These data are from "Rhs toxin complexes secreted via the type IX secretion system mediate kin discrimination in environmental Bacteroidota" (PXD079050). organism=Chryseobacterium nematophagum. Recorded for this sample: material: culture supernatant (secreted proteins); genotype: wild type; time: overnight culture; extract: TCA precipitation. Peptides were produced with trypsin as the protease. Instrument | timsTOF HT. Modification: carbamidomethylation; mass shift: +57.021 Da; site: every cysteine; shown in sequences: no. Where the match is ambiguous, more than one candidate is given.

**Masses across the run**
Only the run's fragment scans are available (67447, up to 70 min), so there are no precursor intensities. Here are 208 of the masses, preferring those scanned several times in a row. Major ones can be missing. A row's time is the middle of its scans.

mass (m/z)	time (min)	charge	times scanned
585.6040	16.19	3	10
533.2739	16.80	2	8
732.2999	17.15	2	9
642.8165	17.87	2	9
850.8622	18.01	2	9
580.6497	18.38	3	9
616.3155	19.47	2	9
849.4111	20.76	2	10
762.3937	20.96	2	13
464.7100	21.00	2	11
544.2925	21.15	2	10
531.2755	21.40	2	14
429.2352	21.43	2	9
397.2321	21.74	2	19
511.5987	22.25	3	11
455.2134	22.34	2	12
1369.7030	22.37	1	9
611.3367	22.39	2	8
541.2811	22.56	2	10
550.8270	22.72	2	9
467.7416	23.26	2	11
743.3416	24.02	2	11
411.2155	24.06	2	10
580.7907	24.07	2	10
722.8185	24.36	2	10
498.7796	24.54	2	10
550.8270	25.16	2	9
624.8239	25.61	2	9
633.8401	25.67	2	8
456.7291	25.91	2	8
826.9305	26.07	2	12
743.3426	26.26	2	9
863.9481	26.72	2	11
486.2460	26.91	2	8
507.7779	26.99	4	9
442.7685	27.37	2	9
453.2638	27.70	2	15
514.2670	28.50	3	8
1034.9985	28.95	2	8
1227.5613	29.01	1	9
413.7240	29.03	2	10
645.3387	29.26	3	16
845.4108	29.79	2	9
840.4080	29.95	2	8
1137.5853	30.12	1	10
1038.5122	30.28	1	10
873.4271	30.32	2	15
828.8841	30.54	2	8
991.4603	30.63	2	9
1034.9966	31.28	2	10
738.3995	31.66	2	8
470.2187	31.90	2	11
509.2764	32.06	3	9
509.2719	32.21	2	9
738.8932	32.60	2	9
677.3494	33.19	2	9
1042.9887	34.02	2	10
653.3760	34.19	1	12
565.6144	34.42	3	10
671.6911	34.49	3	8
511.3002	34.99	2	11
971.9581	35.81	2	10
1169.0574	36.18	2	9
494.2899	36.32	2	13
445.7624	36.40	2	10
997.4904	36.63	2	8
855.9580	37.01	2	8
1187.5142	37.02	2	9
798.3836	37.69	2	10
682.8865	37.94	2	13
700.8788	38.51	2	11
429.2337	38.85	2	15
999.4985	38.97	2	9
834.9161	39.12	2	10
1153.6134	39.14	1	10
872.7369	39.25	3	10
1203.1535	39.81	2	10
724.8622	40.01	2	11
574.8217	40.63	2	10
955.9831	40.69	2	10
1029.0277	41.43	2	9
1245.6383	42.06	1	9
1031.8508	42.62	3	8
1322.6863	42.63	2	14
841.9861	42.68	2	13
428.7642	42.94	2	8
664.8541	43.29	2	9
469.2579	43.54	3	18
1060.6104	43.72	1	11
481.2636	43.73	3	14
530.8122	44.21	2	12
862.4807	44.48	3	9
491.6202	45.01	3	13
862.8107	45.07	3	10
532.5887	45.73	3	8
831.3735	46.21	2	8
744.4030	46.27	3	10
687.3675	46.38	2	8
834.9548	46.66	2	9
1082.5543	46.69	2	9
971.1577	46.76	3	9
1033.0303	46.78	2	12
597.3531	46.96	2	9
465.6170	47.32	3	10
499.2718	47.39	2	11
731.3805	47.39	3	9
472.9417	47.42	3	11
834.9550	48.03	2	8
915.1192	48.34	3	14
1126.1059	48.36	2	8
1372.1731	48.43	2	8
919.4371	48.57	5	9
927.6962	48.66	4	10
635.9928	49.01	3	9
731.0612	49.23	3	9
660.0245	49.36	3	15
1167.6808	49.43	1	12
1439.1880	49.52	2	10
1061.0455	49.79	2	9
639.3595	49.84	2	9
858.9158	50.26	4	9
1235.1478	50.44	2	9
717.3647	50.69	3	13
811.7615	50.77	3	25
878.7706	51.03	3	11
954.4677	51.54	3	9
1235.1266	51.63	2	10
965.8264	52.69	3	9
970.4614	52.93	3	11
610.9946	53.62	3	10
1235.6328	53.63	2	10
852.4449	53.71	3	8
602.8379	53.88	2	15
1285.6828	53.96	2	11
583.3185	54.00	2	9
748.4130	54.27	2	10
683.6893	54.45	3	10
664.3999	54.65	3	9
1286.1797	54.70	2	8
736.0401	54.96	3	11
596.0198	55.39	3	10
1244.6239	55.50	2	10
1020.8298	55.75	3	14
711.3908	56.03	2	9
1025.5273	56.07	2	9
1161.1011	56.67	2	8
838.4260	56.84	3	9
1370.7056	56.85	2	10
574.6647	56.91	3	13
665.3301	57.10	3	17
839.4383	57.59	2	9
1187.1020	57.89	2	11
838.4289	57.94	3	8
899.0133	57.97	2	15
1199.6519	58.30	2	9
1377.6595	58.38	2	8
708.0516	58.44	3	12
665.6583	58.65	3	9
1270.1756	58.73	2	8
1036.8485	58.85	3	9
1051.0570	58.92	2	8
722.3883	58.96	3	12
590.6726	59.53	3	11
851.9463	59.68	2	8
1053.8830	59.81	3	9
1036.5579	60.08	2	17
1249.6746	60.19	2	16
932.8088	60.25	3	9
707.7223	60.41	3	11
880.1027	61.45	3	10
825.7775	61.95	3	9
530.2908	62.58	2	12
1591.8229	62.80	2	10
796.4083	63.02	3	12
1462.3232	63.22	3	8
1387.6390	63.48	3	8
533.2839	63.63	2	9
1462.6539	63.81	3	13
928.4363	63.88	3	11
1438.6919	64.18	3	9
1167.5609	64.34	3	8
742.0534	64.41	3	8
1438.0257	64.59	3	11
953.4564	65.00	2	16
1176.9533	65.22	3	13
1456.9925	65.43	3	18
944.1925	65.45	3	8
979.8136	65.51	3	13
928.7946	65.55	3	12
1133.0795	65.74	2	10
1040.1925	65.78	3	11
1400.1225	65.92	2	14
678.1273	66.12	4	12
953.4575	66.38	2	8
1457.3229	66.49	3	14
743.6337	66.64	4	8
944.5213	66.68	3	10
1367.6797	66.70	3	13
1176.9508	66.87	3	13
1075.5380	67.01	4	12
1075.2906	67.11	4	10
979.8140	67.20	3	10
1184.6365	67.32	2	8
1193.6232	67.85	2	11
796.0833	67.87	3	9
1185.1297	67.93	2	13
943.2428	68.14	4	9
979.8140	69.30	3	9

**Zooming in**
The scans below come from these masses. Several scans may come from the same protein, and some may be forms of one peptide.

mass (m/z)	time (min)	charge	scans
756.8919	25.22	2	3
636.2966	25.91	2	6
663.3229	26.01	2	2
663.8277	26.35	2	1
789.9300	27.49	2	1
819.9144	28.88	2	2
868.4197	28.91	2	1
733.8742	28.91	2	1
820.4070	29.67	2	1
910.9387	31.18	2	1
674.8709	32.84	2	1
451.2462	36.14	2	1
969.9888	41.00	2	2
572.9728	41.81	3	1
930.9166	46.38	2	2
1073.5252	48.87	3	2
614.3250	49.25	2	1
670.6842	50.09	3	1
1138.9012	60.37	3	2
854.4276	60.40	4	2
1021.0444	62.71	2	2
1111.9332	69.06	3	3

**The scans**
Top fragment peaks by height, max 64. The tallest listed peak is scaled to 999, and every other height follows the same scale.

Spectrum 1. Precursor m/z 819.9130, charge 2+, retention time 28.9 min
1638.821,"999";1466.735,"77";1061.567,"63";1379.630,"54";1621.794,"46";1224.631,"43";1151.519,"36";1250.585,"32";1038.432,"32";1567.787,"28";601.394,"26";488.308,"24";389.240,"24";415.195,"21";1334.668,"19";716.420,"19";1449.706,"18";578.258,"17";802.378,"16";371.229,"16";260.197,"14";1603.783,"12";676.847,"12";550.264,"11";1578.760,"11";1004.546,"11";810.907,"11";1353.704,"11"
Ions assigned: 260.197 is y2 +IK; 389.240 is y3 +E; 488.308 is y4 +V; 601.394 is y5 +I; 716.420 is y6 +D; 1004.546 is y8 +CK; 1061.567 is y9 +G; 1224.631 is y10 +Y; 676.847 is y11^2 +Q; 1466.735 is y12 +N; 1567.787 is y13 +T; 415.195 is b4; 578.258 is b5 +Y; 1038.432 is b9; 1151.519 is b10 +I; 1250.585 is b11 +V; 1379.630 is b12 +E; 371.229 is y3-H2O; 1334.668 is y11-H2O; 1449.706 is y12-NH3; 550.264 is a5; 810.907 is parent-H2O^2; 1638.821 is parent
Match: ATNQYGCKDIVEIK
Conf.: 99%
From: Gliding motility-associated C-terminal domain-containing protein (D1632_03320, A0A3M7LHI1)

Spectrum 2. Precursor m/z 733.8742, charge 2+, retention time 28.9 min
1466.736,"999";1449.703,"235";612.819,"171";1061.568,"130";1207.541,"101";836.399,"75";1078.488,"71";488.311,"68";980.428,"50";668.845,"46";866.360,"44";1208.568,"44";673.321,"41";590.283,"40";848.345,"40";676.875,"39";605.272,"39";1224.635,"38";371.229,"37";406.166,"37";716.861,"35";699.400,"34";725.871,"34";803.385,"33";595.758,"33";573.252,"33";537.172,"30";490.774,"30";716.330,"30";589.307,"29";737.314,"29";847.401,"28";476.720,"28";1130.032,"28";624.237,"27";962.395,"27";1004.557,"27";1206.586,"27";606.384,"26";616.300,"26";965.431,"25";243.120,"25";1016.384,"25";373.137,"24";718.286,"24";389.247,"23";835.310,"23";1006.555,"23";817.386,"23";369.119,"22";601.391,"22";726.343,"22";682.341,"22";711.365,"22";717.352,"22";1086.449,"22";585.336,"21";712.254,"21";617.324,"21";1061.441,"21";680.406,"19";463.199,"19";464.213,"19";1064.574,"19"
Relative to scan 1, this peptide measures about 172.08 Da lighter. Recurring here: scan 1's y3, y4, y5, y8, y9 and y10. Moved by the same mass: scan 1's b9 to 866.360 (b7 here), b11 to 1078.488 (b9 here), b12 to 1207.541 (b10 here).
Ions assigned: 389.247 is y3 +EIK; 488.311 is y4 +V; 601.391 is y5 +I; 1004.557 is y8 +CKD; 1061.568 is y9 +G; 1224.635 is y10 +Y; 612.819 is y10^2; 406.166 is b3 +NQY; 463.199 is b4 +G; 866.360 is b7 +CKD; 1078.488 is b9 +IV; 1207.541 is b10 +E; 371.229 is y3-H2O; 699.400 is y6-NH3; 848.345 is b7-H2O; 962.395 is b8-NH3; 595.758 is b10-NH3^2; 1466.736 is parent
Match: NQYGCKDIVEIK
Conf.: 99%
From: Gliding motility-associated C-terminal domain-containing protein (D1632_03320, A0A3M7LHI1)

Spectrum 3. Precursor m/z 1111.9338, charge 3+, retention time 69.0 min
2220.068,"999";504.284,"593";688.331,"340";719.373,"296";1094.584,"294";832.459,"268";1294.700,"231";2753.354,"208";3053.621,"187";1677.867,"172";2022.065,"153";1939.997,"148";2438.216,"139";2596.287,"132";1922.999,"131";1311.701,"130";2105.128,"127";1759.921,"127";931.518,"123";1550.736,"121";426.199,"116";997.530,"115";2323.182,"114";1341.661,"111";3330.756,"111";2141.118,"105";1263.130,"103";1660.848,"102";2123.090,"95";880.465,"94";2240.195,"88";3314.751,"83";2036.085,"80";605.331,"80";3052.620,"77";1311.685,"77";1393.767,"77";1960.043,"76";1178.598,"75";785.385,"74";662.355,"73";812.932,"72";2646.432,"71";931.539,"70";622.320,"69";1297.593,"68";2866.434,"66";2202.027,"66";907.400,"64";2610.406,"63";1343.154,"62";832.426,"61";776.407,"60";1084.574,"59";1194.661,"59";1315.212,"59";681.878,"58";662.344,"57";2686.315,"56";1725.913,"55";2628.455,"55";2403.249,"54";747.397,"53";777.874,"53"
Ions assigned: 504.284 is y4; 605.331 is y5 +T; 662.355 is y6 +G; 719.373 is y7 +G; 832.459 is y8 +I; 931.518 is y9 +V; 1094.584 is y10 +Y; 1294.700 is y12 +TV; 1393.767 is y13 +V; 2646.432 is y25; 688.331 is b6; 785.385 is b7 +P; 997.530 is b9 +VI; 1084.574 is b10 +S; 1311.701 is b12 +NI; 1725.913 is b16; 2141.118 is b20; 2240.195 is b21 +V; 2403.249 is b22 +Y; 2628.455 is y25-H2O; 1315.212 is y25-NH3^2; 3053.621 is y29-H2O; 1922.999 is b18-H2O; 2022.065 is b19-H2O; 2123.090 is b20-H2O; 426.199 is int(PAEQ); 622.320 is int(PAEQPV)
Match: VYPAEQPVISNIEIATNTVTVYVIGGTPPYK
Conf.: 99%
From: Gliding motility-associated C-terminal domain-containing protein (D1632_03320, A0A3M7LHI1)

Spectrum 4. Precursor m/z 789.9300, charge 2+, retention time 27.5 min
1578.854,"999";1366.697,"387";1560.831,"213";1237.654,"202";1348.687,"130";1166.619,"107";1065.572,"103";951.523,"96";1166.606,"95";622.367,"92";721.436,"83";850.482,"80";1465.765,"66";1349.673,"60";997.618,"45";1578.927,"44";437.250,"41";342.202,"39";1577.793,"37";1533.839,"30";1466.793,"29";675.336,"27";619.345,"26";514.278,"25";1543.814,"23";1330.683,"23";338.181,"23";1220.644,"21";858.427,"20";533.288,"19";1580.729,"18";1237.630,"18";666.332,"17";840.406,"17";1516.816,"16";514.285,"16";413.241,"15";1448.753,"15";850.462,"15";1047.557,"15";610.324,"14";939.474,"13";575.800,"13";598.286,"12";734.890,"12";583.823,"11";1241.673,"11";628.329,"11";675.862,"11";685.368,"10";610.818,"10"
Ions assigned: 338.181 is y2 +YR; 1237.654 is y10; 1366.697 is y11 +E; 1465.765 is y12 +V; 342.202 is b3 +IVE; 1241.673 is b11; 610.324 is y10-H2O^2; 610.818 is y10-NH3^2; 1348.687 is y11-H2O; 1349.673 is y11-NH3; 675.336 is y11-NH3^2; 1578.854 is parent
Match: IVELSEKNAKEYR
Conf.: 90%
From: UvrABC system protein C (uvrC, A0A3M7LE07)

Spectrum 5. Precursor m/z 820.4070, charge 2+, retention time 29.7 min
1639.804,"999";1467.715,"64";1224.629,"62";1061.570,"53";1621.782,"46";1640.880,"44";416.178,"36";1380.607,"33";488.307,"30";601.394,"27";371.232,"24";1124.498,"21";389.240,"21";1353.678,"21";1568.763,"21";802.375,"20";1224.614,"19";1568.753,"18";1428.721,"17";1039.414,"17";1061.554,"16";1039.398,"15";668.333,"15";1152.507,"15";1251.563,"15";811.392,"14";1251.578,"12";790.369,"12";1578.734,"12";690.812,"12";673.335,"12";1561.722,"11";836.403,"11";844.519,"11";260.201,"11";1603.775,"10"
Compared with scan 1, this peptide measures about 0.99 Da heavier. The peaks in common include scan 1's y2, y3, y4, y5, y9 and y10. Shifted by that mass: scan 1's b4 to 416.178, b9 to 1039.414, b10 to 1152.507, b11 to 1251.563, b12 to 1380.607.
Ions assigned: 260.201 is y2 +IK; 389.240 is y3 +E; 488.307 is y4 +V; 601.394 is y5 +I; 844.519 is y7 +KD; 1061.570 is y9 +GC; 1224.629 is y10 +Y; 1353.678 is y11 +Q[Deamidated]; 1467.715 is y12 +N; 1568.763 is y13 +T; 416.178 is b4; 1039.414 is b9; 1152.507 is b10 +I; 1251.563 is b11 +V; 1380.607 is b12 +E; 690.812 is b12^2; 371.232 is y3-H2O; 668.333 is y11-H2O^2; 811.392 is parent-H2O^2; 1639.804 is parent
Match: ATNQ[Deamidated]YGCKDIVEIK
Conf.: 95%
From: Gliding motility-associated C-terminal domain-containing protein (D1632_03320, A0A3M7LHI1)

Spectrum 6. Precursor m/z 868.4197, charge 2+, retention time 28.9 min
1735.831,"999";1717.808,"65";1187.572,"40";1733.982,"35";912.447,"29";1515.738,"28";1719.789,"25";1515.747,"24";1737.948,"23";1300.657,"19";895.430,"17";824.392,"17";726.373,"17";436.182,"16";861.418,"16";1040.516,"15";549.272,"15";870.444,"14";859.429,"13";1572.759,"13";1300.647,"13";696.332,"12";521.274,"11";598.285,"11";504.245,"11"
Ions assigned: 598.285 is y5; 726.373 is y6 +K; 912.447 is y8 +AD; 1040.516 is y9 +Q; 1187.572 is y10 +F; 1300.657 is y11 +L; 1515.747 is y13 +SQ; 1572.759 is y14 +G; 436.182 is b4; 549.272 is b5 +L; 696.332 is b6 +F; 824.392 is b7 +Q; 895.430 is b8 +A; 521.274 is a5; 859.429 is parent-H2O^2; 1735.831 is parent
Match: YGSQLFQADKSNSYK
Conf.: 99%
From: Gliding motility-associated C-terminal domain-containing protein (D1632_03320, A0A3M7LHI1)

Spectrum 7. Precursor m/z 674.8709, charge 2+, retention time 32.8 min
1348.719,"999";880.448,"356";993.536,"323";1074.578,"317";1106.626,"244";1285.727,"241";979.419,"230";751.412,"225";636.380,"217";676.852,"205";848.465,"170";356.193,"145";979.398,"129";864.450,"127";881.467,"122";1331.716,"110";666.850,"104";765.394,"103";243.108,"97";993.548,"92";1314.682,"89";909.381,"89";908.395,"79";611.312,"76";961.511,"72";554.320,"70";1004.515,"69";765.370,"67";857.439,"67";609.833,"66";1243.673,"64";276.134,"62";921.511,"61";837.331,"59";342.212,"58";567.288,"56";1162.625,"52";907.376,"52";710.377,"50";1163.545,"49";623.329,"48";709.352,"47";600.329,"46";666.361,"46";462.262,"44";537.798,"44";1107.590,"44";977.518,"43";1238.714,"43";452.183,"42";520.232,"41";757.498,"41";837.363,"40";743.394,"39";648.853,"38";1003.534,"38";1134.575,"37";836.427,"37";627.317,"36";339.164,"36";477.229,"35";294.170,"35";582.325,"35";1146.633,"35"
Ions assigned: 636.380 is y5; 751.412 is y6 +D; 880.448 is y7 +E; 993.536 is y8 +L; 1106.626 is y9 +I; 243.108 is b2 +NQ; 356.193 is b3 +I; 1004.515 is b8; 339.164 is b3-NH3; 666.361 is parent-NH3^2; 1348.719 is parent
Match: NQILEDYKLGR
Conf.: 99%
From: Transketolase (D1632_08460, A0A3M7LA41)

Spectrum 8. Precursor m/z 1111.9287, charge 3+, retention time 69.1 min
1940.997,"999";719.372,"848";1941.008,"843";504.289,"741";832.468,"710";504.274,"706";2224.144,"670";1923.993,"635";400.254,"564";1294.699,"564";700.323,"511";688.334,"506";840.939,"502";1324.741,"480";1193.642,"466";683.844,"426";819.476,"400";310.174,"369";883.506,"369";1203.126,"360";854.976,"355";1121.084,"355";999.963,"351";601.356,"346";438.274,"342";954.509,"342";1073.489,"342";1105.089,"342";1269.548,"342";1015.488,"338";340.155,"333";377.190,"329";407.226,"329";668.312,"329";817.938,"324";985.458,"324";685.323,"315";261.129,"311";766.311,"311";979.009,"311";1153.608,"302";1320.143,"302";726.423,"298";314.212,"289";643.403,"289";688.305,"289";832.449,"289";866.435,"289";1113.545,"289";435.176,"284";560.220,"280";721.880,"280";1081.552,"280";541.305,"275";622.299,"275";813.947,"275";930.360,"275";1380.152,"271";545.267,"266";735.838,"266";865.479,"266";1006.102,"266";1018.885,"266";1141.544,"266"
The same precursor as scan 3 and at about the same time. Recurring here: that scan's b6, y4, y7, y8 and y12.
Ions assigned: 310.174 is y2 +YK; 407.226 is y3 +P; 504.289 is y4 +P; 719.372 is y7 +GGT; 832.449 is y8 +I; 1193.642 is y11 +VYV; 1294.699 is y12 +T; 688.334 is b6; 1940.997 is b18; 866.435 is b8-H2O; 1923.993 is b18-NH3
Match: VYPAEQPVISNIEIATNTVTVYVIGGTPPYK
Conf.: 90%
From: Gliding motility-associated C-terminal domain-containing protein (D1632_03320, A0A3M7LHI1)

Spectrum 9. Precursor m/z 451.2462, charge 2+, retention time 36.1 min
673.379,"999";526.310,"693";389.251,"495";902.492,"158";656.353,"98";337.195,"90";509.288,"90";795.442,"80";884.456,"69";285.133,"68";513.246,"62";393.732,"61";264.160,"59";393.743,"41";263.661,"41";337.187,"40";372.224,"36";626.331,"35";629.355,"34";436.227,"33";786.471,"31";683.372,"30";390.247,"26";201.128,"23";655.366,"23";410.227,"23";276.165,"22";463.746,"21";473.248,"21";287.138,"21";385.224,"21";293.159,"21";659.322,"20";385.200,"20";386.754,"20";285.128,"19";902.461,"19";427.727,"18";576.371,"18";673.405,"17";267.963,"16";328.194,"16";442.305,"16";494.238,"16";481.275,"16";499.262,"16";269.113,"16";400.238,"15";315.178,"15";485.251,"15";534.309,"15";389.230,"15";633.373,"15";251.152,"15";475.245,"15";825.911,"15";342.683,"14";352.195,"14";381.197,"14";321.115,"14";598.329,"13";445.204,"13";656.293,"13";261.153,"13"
Ions assigned: 276.165 is y2 +TR; 389.251 is y3 +L; 526.310 is y4 +H; 263.661 is y4^2; 673.379 is y5 +F; 337.195 is y5^2; 786.471 is y6 +I; 393.732 is y6^2; 513.246 is b4; 626.331 is b5 +L; 372.224 is y3-NH3; 509.288 is y4-NH3; 655.366 is y5-H2O; 656.353 is y5-NH3; 328.194 is y5-H2O^2; 385.224 is y6-NH3^2; 485.251 is a4; 251.152 is int(HL); 285.133 is int(FH)
Match: DIFHLTR
Conf.: 99%
From: Transketolase (D1632_08460, A0A3M7LA41)

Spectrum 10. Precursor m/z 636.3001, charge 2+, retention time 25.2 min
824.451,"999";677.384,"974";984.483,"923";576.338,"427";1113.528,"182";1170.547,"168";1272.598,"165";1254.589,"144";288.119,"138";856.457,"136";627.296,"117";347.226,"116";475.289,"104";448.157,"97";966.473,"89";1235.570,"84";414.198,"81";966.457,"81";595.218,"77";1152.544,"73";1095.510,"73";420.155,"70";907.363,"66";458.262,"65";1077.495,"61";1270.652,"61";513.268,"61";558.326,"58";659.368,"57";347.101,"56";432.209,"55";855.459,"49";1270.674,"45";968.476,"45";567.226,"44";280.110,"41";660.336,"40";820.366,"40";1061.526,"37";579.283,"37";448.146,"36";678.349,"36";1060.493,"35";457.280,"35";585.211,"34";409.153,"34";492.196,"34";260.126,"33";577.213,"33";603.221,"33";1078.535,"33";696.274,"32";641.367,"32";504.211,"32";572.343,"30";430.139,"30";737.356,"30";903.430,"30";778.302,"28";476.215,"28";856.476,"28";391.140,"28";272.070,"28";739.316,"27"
Ions assigned: 347.226 is y3 +TVK; 475.289 is y4 +Q; 576.338 is y5 +T; 677.384 is y6 +T; 824.451 is y7 +F; 984.483 is y8 +C; 1113.528 is y9 +E; 1170.547 is y10 +G; 288.119 is b3 +TGE; 448.146 is b4 +C; 595.218 is b5 +F; 696.274 is b6 +T; 457.280 is y4-H2O; 458.262 is y4-NH3; 558.326 is y5-H2O; 659.368 is y6-H2O; 966.473 is y8-H2O; 1095.510 is y9-H2O; 1152.544 is y10-H2O; 430.139 is b4-H2O; 577.213 is b5-H2O; 907.363 is b8-H2O; 260.126 is a3; 420.155 is a4; 567.226 is a5; 627.296 is parent-H2O^2; 347.101 is int(GEC); 409.153 is int(CFT); 432.209 is int(TTQT)
Match: TGECFTTQTVK
Conf.: 99%
From: Gliding motility-associated C-terminal domain-containing protein (D1632_03320, A0A3M7LHI1)

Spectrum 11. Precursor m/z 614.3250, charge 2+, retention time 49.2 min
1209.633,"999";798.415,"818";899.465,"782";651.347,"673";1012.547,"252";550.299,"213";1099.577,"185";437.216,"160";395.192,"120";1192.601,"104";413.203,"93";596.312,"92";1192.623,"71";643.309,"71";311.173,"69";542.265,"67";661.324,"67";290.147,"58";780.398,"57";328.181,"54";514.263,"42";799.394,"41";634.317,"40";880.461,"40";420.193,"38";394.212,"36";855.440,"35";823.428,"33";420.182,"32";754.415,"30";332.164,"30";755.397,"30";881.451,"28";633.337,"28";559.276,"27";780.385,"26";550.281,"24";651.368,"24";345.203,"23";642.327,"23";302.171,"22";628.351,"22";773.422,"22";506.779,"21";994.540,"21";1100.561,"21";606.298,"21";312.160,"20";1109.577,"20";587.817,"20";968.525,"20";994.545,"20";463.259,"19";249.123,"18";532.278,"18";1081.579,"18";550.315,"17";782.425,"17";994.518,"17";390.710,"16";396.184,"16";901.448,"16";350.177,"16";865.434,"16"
Ions assigned: 290.147 is y2 +DR; 437.216 is y3 +F; 550.299 is y4 +I; 651.347 is y5 +T; 798.415 is y6 +F; 899.465 is y7 +T; 1012.547 is y8 +L; 506.779 is y8^2; 1099.577 is y9 +S; 420.193 is y3-NH3; 633.337 is y5-H2O; 634.317 is y5-NH3; 780.398 is y6-H2O; 390.710 is y6-H2O^2; 881.451 is y7-H2O; 994.540 is y8-H2O; 311.173 is b3-H2O; 312.160 is b3-NH3; 413.203 is b4-NH3; 661.324 is b6-NH3; 773.422 is b7-H2O; 249.123 is int(TF); 302.171 is int(SLT); 463.259 is int(LTFT)
Match: QSLTFTIFDR
Conf.: 99%
From: Gliding motility-associated C-terminal domain-containing protein (D1632_03320, A0A3M7LHI1)

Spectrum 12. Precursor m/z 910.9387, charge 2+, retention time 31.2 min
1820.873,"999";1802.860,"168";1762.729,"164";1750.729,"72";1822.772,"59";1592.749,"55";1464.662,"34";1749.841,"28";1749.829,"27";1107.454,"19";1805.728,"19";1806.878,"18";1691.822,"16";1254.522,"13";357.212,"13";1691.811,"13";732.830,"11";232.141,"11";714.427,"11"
Ions assigned: 232.141 is y2 +GR; 1107.454 is y10; 1254.522 is y11 +F; 1464.662 is y13 +PI; 732.830 is y13^2; 1592.749 is y14 +K; 1691.822 is y15 +V; 357.212 is b3 +EVK; 714.427 is b6 +PIF; 1820.873 is parent
Match: EVKPIFSENSEDVDGR
Conf.: 90%
From: Transketolase (D1632_08460, A0A3M7LA41)

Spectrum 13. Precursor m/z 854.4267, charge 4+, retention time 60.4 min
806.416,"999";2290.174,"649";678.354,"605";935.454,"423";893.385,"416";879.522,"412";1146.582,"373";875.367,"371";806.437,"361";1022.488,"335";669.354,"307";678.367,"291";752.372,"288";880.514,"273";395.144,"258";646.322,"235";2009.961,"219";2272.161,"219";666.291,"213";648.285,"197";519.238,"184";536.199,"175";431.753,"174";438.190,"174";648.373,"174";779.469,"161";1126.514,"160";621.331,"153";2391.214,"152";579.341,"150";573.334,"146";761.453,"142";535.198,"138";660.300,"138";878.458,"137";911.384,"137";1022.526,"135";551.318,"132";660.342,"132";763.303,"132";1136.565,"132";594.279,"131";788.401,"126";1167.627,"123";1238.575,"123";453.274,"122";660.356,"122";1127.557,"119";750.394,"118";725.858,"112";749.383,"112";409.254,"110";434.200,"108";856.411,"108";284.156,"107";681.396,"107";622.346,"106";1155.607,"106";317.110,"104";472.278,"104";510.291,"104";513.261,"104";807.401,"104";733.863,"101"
Ions assigned: 621.331 is y6; 678.354 is y7 +G; 749.383 is y8 +A; 806.416 is y9 +G; 935.454 is y10 +E; 1022.488 is y11 +S; 1238.575 is y13 +DT; 856.411 is y18^2; 2290.174 is y24; 2391.214 is y25 +T; 395.144 is b3 +CSF; 666.291 is b6 +ASL; 911.384 is b9 +GTS; 2272.161 is y24-H2O; 1136.565 is y24-H2O^2; 535.198 is b5-H2O; 648.285 is b6-H2O; 893.385 is b9-H2O
Match: CSFASLGTSITPPLTGLSLTATDTSEGAGGNGFVK
Conf.: 90%
From: Gliding motility-associated C-terminal domain-containing protein (D1632_03320, A0A3M7LHI1)

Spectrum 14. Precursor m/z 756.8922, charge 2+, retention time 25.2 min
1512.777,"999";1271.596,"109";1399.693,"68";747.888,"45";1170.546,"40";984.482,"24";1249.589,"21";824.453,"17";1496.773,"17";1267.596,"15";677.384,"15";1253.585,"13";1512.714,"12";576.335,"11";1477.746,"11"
Compared with scan 10, the neutral mass is about 241.18 Da heavier. Shared peaks include scan 10's y5, y6, y7, y8 and y10.
Ions assigned: 576.335 is y5; 677.384 is y6 +T; 824.453 is y7 +F; 984.482 is y8 +C; 1170.546 is y10 +GE; 1271.596 is y11 +T; 1399.693 is y12 +K; 1267.596 is b11; 1253.585 is y11-H2O; 1249.589 is b11-H2O; 747.888 is parent-H2O^2; 1512.777 is parent
Match: LKTGECFTTQTVK
Conf.: 99%
From: Gliding motility-associated C-terminal domain-containing protein (D1632_03320, A0A3M7LHI1)

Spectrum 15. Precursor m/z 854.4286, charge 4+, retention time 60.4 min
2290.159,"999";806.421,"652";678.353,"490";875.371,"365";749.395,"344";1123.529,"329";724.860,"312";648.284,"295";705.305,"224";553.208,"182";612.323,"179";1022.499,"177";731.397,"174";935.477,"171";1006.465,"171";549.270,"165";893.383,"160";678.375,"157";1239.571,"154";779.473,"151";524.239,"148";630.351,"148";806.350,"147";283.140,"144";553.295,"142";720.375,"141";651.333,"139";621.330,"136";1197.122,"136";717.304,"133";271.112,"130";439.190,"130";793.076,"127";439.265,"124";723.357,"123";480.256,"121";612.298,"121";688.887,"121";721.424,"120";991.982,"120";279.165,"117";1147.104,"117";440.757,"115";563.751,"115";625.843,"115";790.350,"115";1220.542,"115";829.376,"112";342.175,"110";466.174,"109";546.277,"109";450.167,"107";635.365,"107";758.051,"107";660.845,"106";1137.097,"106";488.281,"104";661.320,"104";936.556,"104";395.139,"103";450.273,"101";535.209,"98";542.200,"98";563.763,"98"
The same precursor as scan 13 and at about the same time. The peaks in common include scan 13's b3, y6, y7, y8, y9, y11 and y24.
Ions assigned: 450.273 is y4; 621.330 is y6 +GN; 678.353 is y7 +G; 749.395 is y8 +A; 806.421 is y9 +G; 1022.499 is y11 +SE; 1123.529 is y12 +T; 991.982 is y21^2; 2290.159 is y24 +PPL; 395.139 is b3 +CSF; 466.174 is b4 +A; 553.208 is b5 +S; 661.320 is y7-NH3; 1220.542 is y13-H2O; 648.284 is b6-H2O; 705.305 is b7-H2O; 806.350 is b8-H2O; 893.383 is b9-H2O; 1006.465 is b10-H2O
Match: CSFASLGTSITPPLTGLSLTATDTSEGAGGNGFVK
Conf.: 90%
From: Gliding motility-associated C-terminal domain-containing protein (D1632_03320, A0A3M7LHI1)

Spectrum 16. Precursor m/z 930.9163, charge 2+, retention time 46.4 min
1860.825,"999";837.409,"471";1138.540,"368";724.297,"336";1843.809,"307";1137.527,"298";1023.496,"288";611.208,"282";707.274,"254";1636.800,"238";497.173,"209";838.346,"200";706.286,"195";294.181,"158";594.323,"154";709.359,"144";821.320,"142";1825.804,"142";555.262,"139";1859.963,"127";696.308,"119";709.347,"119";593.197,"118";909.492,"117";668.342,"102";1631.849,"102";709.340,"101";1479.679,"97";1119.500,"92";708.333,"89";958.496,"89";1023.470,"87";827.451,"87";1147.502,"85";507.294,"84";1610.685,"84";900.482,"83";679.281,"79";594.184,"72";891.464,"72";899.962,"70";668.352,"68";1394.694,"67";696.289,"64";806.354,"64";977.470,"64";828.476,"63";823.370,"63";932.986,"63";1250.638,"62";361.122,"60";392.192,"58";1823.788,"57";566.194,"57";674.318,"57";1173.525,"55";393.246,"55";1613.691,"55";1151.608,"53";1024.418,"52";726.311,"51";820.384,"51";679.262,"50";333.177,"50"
Ions assigned: 294.181 is y2 +FK; 393.246 is y3 +V; 507.294 is y4 +N; 594.323 is y5 +S; 709.347 is y6 +D; 837.409 is y7 +Q; 1023.496 is y8 +W; 1137.527 is y9 +N; 1250.638 is y10 +I; 1479.679 is y12 +DN; 497.173 is b4; 611.208 is b5 +N; 724.297 is b6 +I; 838.346 is b7 +N; 1024.418 is b8 +W; 820.384 is y7-NH3; 1119.500 is y9-H2O; 674.318 is y11-NH3^2; 593.197 is b5-H2O; 594.184 is b5-NH3; 706.286 is b6-H2O; 707.274 is b6-NH3; 821.320 is b7-NH3; 1860.825 is parent; 1138.540 is y9+i
Match: YSMDNINWQDSNVFK
Conf.: 99%
From: Gliding motility-associated C-terminal domain-containing protein (D1632_03320, A0A3M7LHI1)

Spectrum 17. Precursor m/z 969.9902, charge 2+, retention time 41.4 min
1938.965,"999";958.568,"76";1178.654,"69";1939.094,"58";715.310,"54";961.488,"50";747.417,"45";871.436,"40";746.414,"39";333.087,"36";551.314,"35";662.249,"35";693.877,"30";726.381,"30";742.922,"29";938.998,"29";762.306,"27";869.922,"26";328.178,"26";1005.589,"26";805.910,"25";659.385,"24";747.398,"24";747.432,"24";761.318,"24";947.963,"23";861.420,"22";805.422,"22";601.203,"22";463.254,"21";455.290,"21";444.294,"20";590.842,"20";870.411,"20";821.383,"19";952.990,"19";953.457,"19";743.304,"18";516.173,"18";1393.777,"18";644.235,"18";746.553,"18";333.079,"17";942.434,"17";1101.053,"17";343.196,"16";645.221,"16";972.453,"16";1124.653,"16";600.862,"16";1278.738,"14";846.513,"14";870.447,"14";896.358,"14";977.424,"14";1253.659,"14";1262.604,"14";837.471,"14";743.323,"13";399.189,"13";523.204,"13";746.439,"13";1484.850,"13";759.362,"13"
Ions assigned: 659.385 is y6; 746.414 is y7 +S; 958.568 is y9 +LV; 1178.654 is y11 +GY; 869.922 is y16^2; 662.249 is b6; 761.318 is b7 +V; 861.420 is y16-NH3^2; 644.235 is b6-H2O; 743.304 is b7-H2O; 1938.965 is parent
Match: TVECGDVGYLVSGIKDAR
Conf.: 90%
From: Elongation factor 4 (lepA, A0A3M7LFE7)

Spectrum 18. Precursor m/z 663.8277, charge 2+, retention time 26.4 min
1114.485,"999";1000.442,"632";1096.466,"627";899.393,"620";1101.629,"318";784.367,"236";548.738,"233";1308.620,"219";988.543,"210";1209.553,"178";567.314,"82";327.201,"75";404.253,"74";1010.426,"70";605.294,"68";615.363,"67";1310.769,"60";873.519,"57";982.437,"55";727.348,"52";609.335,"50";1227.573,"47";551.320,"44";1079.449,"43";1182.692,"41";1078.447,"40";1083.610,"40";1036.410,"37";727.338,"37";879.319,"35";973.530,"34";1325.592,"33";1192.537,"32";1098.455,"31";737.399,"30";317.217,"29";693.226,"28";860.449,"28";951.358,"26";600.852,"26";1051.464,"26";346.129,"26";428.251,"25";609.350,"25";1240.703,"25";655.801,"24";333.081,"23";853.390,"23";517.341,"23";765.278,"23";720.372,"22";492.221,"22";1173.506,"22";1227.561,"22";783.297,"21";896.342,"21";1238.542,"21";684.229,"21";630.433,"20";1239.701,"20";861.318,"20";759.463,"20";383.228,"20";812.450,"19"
Ions assigned: 317.217 is y3 +VAK; 404.253 is y4 +S; 567.314 is y5 +Y; 727.348 is y6 +C; 784.367 is y7 +G; 899.393 is y8 +N[Deamidated]; 1000.442 is y9 +T; 1114.485 is y10 +N; 1227.573 is y11 +I; 327.201 is b3 +VIN; 428.251 is b4 +T; 1010.426 is b9; 982.437 is y9-H2O; 1096.466 is y10-H2O; 548.738 is y10-H2O^2; 1209.553 is y11-H2O
Match: VINTN[Deamidated]GCYSVAK
Conf.: 99%
From: Gliding motility-associated C-terminal domain-containing protein (D1632_03320, A0A3M7LHI1)

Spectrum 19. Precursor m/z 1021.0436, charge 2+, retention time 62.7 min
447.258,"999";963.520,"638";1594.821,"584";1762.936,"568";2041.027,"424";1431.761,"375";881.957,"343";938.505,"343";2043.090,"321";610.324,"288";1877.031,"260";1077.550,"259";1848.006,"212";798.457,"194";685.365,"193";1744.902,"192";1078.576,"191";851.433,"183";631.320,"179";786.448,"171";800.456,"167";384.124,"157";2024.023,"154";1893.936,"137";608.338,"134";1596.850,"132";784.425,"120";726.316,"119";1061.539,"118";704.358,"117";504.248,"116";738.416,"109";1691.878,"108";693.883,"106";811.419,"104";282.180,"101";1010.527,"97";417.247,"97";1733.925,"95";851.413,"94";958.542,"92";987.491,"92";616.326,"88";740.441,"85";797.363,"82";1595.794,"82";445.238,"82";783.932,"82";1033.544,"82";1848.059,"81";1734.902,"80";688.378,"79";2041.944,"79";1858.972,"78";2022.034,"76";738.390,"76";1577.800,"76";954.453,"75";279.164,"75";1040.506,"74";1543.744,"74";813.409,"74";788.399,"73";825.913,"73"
Ions assigned: 447.258 is y4; 610.324 is y5 +Y; 738.416 is y6 +K; 963.520 is y8 +PQ; 608.338 is b5; 851.433 is b7 +NE; 1431.761 is b12; 1594.821 is b13 +Y; 1691.878 is b14 +P; 1762.936 is b15 +A; 881.957 is b15^2; 938.505 is b16^2 +I; 1061.539 is b9-NH3; 1577.800 is b13-NH3; 1744.902 is b15-H2O; 1858.972 is b16-NH3; 282.180 is int(PAI); 504.248 is int(LFNE); 685.365 is int(PQKYPA)
Match: IYALFNEINPQKYPAIF
Conf.: 99%
From: Transketolase (D1632_08460, A0A3M7LA41)

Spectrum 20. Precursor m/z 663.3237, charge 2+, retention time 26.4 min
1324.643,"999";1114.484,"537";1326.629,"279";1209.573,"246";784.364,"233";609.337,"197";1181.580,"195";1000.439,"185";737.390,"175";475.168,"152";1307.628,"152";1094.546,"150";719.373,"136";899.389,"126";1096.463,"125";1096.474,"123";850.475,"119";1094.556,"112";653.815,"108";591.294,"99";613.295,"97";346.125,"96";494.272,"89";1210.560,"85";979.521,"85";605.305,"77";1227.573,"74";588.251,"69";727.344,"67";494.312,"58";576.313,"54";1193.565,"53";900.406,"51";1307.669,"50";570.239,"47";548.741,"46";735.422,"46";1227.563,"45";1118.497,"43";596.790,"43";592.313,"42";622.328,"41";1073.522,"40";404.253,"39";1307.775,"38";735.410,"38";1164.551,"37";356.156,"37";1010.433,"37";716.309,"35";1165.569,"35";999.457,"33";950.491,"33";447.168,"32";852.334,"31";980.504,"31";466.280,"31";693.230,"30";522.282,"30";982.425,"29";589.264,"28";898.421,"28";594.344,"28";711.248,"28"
Against scan 18, this peptide measures about 1.01 Da lighter. The peaks in common include that scan's y4, y6 and y7.
Ions assigned: 404.253 is y4; 727.344 is y6 +CY; 784.364 is y7 +G; 898.421 is y8 +N; 999.457 is y9 +T; 982.425 is y9-NH3; 1096.474 is y10-NH3; 548.741 is y10-NH3^2; 1209.573 is y11-NH3
Match: VINTNGCYSVAK
Conf.: 90%
From: Gliding motility-associated C-terminal domain-containing protein (D1632_03320, A0A3M7LHI1)

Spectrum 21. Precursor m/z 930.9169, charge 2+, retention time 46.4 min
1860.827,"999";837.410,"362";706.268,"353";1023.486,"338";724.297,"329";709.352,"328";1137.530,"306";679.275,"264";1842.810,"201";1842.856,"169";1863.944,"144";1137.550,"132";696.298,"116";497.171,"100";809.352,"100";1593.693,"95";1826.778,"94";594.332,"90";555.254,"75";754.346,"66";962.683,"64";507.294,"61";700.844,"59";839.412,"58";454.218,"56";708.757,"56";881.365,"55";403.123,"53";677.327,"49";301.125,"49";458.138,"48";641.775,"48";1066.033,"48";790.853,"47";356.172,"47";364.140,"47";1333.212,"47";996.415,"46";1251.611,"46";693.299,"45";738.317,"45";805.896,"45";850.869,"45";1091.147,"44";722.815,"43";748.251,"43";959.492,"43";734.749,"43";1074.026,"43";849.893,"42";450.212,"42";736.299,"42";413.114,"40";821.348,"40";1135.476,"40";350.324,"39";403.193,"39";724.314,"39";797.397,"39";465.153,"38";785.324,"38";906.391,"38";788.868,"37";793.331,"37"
The same precursor as scan 16 and at about the same time. The peaks in common include that scan's b4, b6, y4, y5, y6, y7, y8 and y9.
Ions assigned: 507.294 is y4; 594.332 is y5 +S; 709.352 is y6 +D; 837.410 is y7 +Q; 1023.486 is y8 +W; 1137.530 is y9 +N; 497.171 is b4; 724.297 is b6 +NI; 1593.693 is y13-NH3; 696.298 is a6; 1860.827 is parent
Match: YSMDNINWQDSNVFK
Conf.: 99%
From: Gliding motility-associated C-terminal domain-containing protein (D1632_03320, A0A3M7LHI1)

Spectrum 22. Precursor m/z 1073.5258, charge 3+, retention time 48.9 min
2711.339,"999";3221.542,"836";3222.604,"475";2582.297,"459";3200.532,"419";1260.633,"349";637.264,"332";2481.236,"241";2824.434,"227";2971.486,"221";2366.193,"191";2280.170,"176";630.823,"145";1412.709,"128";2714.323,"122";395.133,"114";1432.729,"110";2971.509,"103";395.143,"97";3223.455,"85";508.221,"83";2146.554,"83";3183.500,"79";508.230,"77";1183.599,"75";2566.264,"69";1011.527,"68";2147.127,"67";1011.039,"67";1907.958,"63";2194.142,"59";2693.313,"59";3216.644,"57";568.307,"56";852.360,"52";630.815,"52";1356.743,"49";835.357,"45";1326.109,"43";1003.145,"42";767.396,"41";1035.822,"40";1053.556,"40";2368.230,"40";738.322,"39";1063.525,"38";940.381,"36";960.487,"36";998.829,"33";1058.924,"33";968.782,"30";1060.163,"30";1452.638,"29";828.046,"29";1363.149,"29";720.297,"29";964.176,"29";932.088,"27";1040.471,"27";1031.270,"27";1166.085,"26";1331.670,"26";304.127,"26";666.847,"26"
Ions assigned: 1260.633 is y11; 630.823 is y11^2; 1331.670 is y12 +A; 1432.729 is y13 +T; 767.396 is y14^2 +T; 1907.958 is y17 +FNL; 1011.039 is y18^2 +L; 2280.170 is y21 +STA; 2481.236 is y23 +NS; 2582.297 is y24 +T; 2711.339 is y25 +E; 2824.434 is y26 +I; 1412.709 is y26^2; 2971.486 is y27 +F; 395.143 is b3 +SCF; 508.221 is b4 +I; 637.264 is b5 +E; 738.322 is b6 +T; 852.360 is b7 +N; 2693.313 is y25-H2O; 720.297 is b6-H2O
Match: SCFIETNSSTALFNLTTAPVNSQNNMTKK
Conf.: 90%
From: Gliding motility-associated C-terminal domain-containing protein (D1632_03320, A0A3M7LHI1)

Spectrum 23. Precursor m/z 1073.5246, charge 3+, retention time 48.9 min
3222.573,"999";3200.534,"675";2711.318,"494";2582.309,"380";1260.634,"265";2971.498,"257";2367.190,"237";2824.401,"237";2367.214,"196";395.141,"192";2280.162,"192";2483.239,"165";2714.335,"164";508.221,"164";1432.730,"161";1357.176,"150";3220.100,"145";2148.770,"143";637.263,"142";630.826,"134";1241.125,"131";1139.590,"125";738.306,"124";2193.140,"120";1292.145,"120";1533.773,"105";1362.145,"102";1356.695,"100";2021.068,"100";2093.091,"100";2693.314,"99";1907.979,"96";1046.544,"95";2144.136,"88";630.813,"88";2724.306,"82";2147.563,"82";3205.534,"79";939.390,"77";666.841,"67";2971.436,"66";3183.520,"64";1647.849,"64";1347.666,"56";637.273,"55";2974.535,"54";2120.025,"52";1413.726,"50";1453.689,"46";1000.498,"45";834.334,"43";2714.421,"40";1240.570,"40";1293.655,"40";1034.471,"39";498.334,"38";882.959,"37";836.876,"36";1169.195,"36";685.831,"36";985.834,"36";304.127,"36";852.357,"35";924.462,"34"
Same precursor as scan 22 and at about the same time. Recurring here: scan 22's y11^2, y13, y17, y21, y24, y25, y26 and y27.
Ions assigned: 1260.634 is y11; 630.826 is y11^2; 1432.730 is y13 +TA; 1533.773 is y14 +T; 1907.979 is y17 +FNL; 2021.068 is y18 +L; 1046.544 is y19^2 +A; 2193.140 is y20 +T; 2280.162 is y21 +S; 2367.190 is y22 +S; 1241.125 is y23^2 +N; 2582.309 is y24 +T; 2711.318 is y25 +E; 2824.401 is y26 +I; 2971.498 is y27 +F; 395.141 is b3 +SCF; 508.221 is b4 +I; 637.263 is b5 +E; 738.306 is b6 +T; 852.357 is b7 +N; 939.390 is b8 +S; 2693.314 is y25-H2O; 1347.666 is y25-NH3^2; 834.334 is b7-H2O
Match: SCFIETNSSTALFNLTTAPVNSQNNMTKK
Conf.: 99%
From: Gliding motility-associated C-terminal domain-containing protein (D1632_03320, A0A3M7LHI1)

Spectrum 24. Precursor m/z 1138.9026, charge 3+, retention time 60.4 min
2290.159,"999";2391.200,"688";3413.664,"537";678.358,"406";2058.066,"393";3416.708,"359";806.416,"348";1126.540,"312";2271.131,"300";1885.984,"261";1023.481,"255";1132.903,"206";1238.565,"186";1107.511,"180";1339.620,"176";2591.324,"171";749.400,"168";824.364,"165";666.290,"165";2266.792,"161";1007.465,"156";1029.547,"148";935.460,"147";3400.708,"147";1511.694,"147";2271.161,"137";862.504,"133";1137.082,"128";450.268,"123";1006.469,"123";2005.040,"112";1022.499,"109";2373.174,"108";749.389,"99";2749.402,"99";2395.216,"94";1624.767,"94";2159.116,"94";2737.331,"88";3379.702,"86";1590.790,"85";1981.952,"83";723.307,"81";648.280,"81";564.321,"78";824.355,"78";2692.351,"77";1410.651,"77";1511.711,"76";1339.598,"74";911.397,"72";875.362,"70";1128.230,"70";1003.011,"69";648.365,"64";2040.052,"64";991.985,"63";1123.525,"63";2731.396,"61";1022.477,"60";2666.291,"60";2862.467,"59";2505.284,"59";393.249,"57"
The same neutral mass as scan 15, in a different charge state and at about the same time. Recurring here: that scan's y4, y7, y8, y9, y11, y12, y21^2 and y24.
Ions assigned: 393.249 is y3 +FVK; 450.268 is y4 +G; 564.321 is y5 +N; 678.358 is y7 +GG; 749.389 is y8 +A; 806.416 is y9 +G; 935.460 is y10 +E; 1022.499 is y11 +S; 1123.525 is y12 +T; 1238.565 is y13 +D; 1339.620 is y14 +T; 1410.651 is y15 +A; 1511.694 is y16 +T; 1624.767 is y17 +L; 991.985 is y21^2; 2290.159 is y24 +PPL; 2391.200 is y25 +T; 2591.324 is y27 +SI; 2692.351 is y28 +T; 2749.402 is y29 +G; 2862.467 is y30 +L; 666.290 is b6; 723.307 is b7 +G; 824.364 is b8 +T; 911.397 is b9 +S; 1590.790 is b16; 2005.040 is b20; 2666.291 is b27; 2737.331 is b28 +A; 1137.082 is y24-NH3^2; 2373.174 is y25-H2O; 2731.396 is y29-H2O; 648.280 is b6-H2O; 1006.469 is b10-H2O; 1107.511 is b11-H2O; 1885.984 is b19-H2O; 2058.066 is b21-H2O; 2159.116 is b22-H2O; 1132.903 is parent-H2O^3
Match: CSFASLGTSITPPLTGLSLTATDTSEGAGGNGFVK
Conf.: 99%
From: Gliding motility-associated C-terminal domain-containing protein (D1632_03320, A0A3M7LHI1)

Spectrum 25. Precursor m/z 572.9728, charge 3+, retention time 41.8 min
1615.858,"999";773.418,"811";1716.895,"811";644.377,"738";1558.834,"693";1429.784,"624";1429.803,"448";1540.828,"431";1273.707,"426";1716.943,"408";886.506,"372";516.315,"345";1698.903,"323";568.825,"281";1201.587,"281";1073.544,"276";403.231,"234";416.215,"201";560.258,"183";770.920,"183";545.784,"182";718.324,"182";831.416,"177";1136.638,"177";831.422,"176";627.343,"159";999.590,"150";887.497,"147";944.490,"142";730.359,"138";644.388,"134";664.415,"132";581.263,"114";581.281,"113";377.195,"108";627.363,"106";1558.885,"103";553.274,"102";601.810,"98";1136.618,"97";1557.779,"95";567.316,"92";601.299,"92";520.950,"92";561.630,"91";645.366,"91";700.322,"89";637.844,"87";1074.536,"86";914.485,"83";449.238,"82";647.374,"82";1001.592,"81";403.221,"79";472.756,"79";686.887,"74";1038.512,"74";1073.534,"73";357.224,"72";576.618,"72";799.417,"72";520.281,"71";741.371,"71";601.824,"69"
Ions assigned: 403.231 is y3 +VER; 516.315 is y4 +I; 644.377 is y5 +Q; 773.418 is y6 +E; 886.506 is y7 +L; 999.590 is y8 +L; 1136.638 is y9 +H; 568.825 is y9^2; 1273.707 is y10 +H; 686.887 is y11^2 +V; 1429.784 is y12 +G; 1558.834 is y13 +E; 520.281 is y13^3; 1615.858 is y14 +G; 581.263 is b6; 718.324 is b7 +H; 831.416 is b8 +L; 416.215 is b8^2; 944.490 is b9 +L; 472.756 is b9^2; 1073.534 is b10 +E; 1201.587 is b11 +Q; 601.299 is b11^2; 627.343 is y5-NH3; 1540.828 is y13-H2O; 770.920 is y13-H2O^2; 799.417 is y14-H2O^2; 700.322 is b7-H2O; 553.274 is a6; 1716.895 is parent; 1074.536 is b10+i
Match: TGEGVHHLLEQIVER
Conf.: 99%
From: Elongation factor 4 (lepA, A0A3M7LFE7)

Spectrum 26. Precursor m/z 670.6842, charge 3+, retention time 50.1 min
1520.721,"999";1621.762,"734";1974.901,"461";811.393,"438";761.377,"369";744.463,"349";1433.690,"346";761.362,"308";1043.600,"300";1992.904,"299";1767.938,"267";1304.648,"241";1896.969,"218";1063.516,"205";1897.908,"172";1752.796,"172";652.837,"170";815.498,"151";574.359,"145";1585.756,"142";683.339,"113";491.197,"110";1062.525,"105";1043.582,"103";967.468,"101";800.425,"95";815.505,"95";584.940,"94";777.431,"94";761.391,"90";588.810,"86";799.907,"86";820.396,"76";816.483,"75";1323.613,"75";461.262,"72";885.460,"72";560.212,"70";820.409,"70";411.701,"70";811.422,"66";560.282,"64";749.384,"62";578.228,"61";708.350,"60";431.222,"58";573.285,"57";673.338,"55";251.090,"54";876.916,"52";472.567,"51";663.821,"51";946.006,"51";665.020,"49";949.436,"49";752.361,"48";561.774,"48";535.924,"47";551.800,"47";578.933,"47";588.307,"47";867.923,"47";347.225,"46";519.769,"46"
Ions assigned: 347.225 is y3 +LSK; 574.359 is y5 +IN; 744.463 is y7 +GI; 815.498 is y8 +A; 1043.600 is y10 +PM; 1767.938 is y17; 1896.969 is y18 +E; 967.468 is b9; 1323.613 is b13; 949.436 is b9-H2O; 665.020 is parent-NH3^3
Match: LEGIWHSGSPMAGIINLSK
Conf.: 90%
From: Transketolase (D1632_08460, A0A3M7LA41)

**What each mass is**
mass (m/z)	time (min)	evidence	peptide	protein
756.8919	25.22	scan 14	LKTGECFTTQTVK	Gliding motility-associated C-terminal domain-containing protein (A0A3M7LHI1)
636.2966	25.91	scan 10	TGECFTTQTVK	Gliding motility-associated C-terminal domain-containing protein (A0A3M7LHI1)
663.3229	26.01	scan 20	VINTNGCYSVAK	Gliding motility-associated C-terminal domain-containing protein (A0A3M7LHI1)
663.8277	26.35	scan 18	VINTN[Deamidated]GCYSVAK	Gliding motility-associated C-terminal domain-containing protein (A0A3M7LHI1)
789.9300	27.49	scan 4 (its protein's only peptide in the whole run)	IVELSEKNAKEYR	uvrC (rests on one peptide)
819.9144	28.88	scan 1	ATNQYGCKDIVEIK	Gliding motility-associated C-terminal domain-containing protein (A0A3M7LHI1)
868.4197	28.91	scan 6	YGSQLFQADKSNSYK	Gliding motility-associated C-terminal domain-containing protein (A0A3M7LHI1)
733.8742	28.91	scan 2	NQYGCKDIVEIK	Gliding motility-associated C-terminal domain-containing protein (A0A3M7LHI1)
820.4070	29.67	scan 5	ATNQ[Deamidated]YGCKDIVEIK	Gliding motility-associated C-terminal domain-containing protein (A0A3M7LHI1)
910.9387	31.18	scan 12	EVKPIFSENSEDVDGR	Transketolase (A0A3M7LA41)
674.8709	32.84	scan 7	NQILEDYKLGR	Transketolase (A0A3M7LA41)
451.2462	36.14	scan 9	DIFHLTR	Transketolase (A0A3M7LA41)
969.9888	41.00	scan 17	TVECGDVGYLVSGIKDAR	lepA
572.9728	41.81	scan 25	TGEGVHHLLEQIVER	lepA
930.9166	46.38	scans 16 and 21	YSMDNINWQDSNVFK	Gliding motility-associated C-terminal domain-containing protein (A0A3M7LHI1)
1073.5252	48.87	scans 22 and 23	SCFIETNSSTALFNLTTAPVNSQNNMTKK	Gliding motility-associated C-terminal domain-containing protein (A0A3M7LHI1)
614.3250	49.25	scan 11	QSLTFTIFDR	Gliding motility-associated C-terminal domain-containing protein (A0A3M7LHI1)
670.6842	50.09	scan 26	LEGIWHSGSPMAGIINLSK	Transketolase (A0A3M7LA41)
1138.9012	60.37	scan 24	CSFASLGTSITPPLTGLSLTATDTSEGAGGNGFVK	Gliding motility-associated C-terminal domain-containing protein (A0A3M7LHI1)
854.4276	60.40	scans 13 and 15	CSFASLGTSITPPLTGLSLTATDTSEGAGGNGFVK	Gliding motility-associated C-terminal domain-containing protein (A0A3M7LHI1)
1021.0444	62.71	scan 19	IYALFNEINPQKYPAIF	Transketolase (A0A3M7LA41)
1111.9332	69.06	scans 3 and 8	VYPAEQPVISNIEIATNTVTVYVIGGTPPYK	Gliding motility-associated C-terminal domain-containing protein (A0A3M7LHI1)

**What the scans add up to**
- Scans 1, 2, 3, 5, 6, 8, 10, 11, 13, 14, 15, 16, 18, 20, 21, 22, 23 and 24: 11 peptides of Gliding motility-associated C-terminal domain-containing protein (D1632_03320, A0A3M7LHI1). These scans cover residues 109-143, 358-371, 387-415, 447-458, 517-575 and 628-652 of its 695 residues.
- Scans 7, 9, 12, 19 and 26: 5 peptides of Transketolase (D1632_08460, A0A3M7LA41). These scans cover residues 18-28, 409-415, 464-479, 594-612 and 794-810 of its 810 residues.
- Scans 17 and 25: 2 peptides of Elongation factor 4 (lepA, A0A3M7LFE7). These scans cover residues 164-178 and 248-265 of its 598 residues.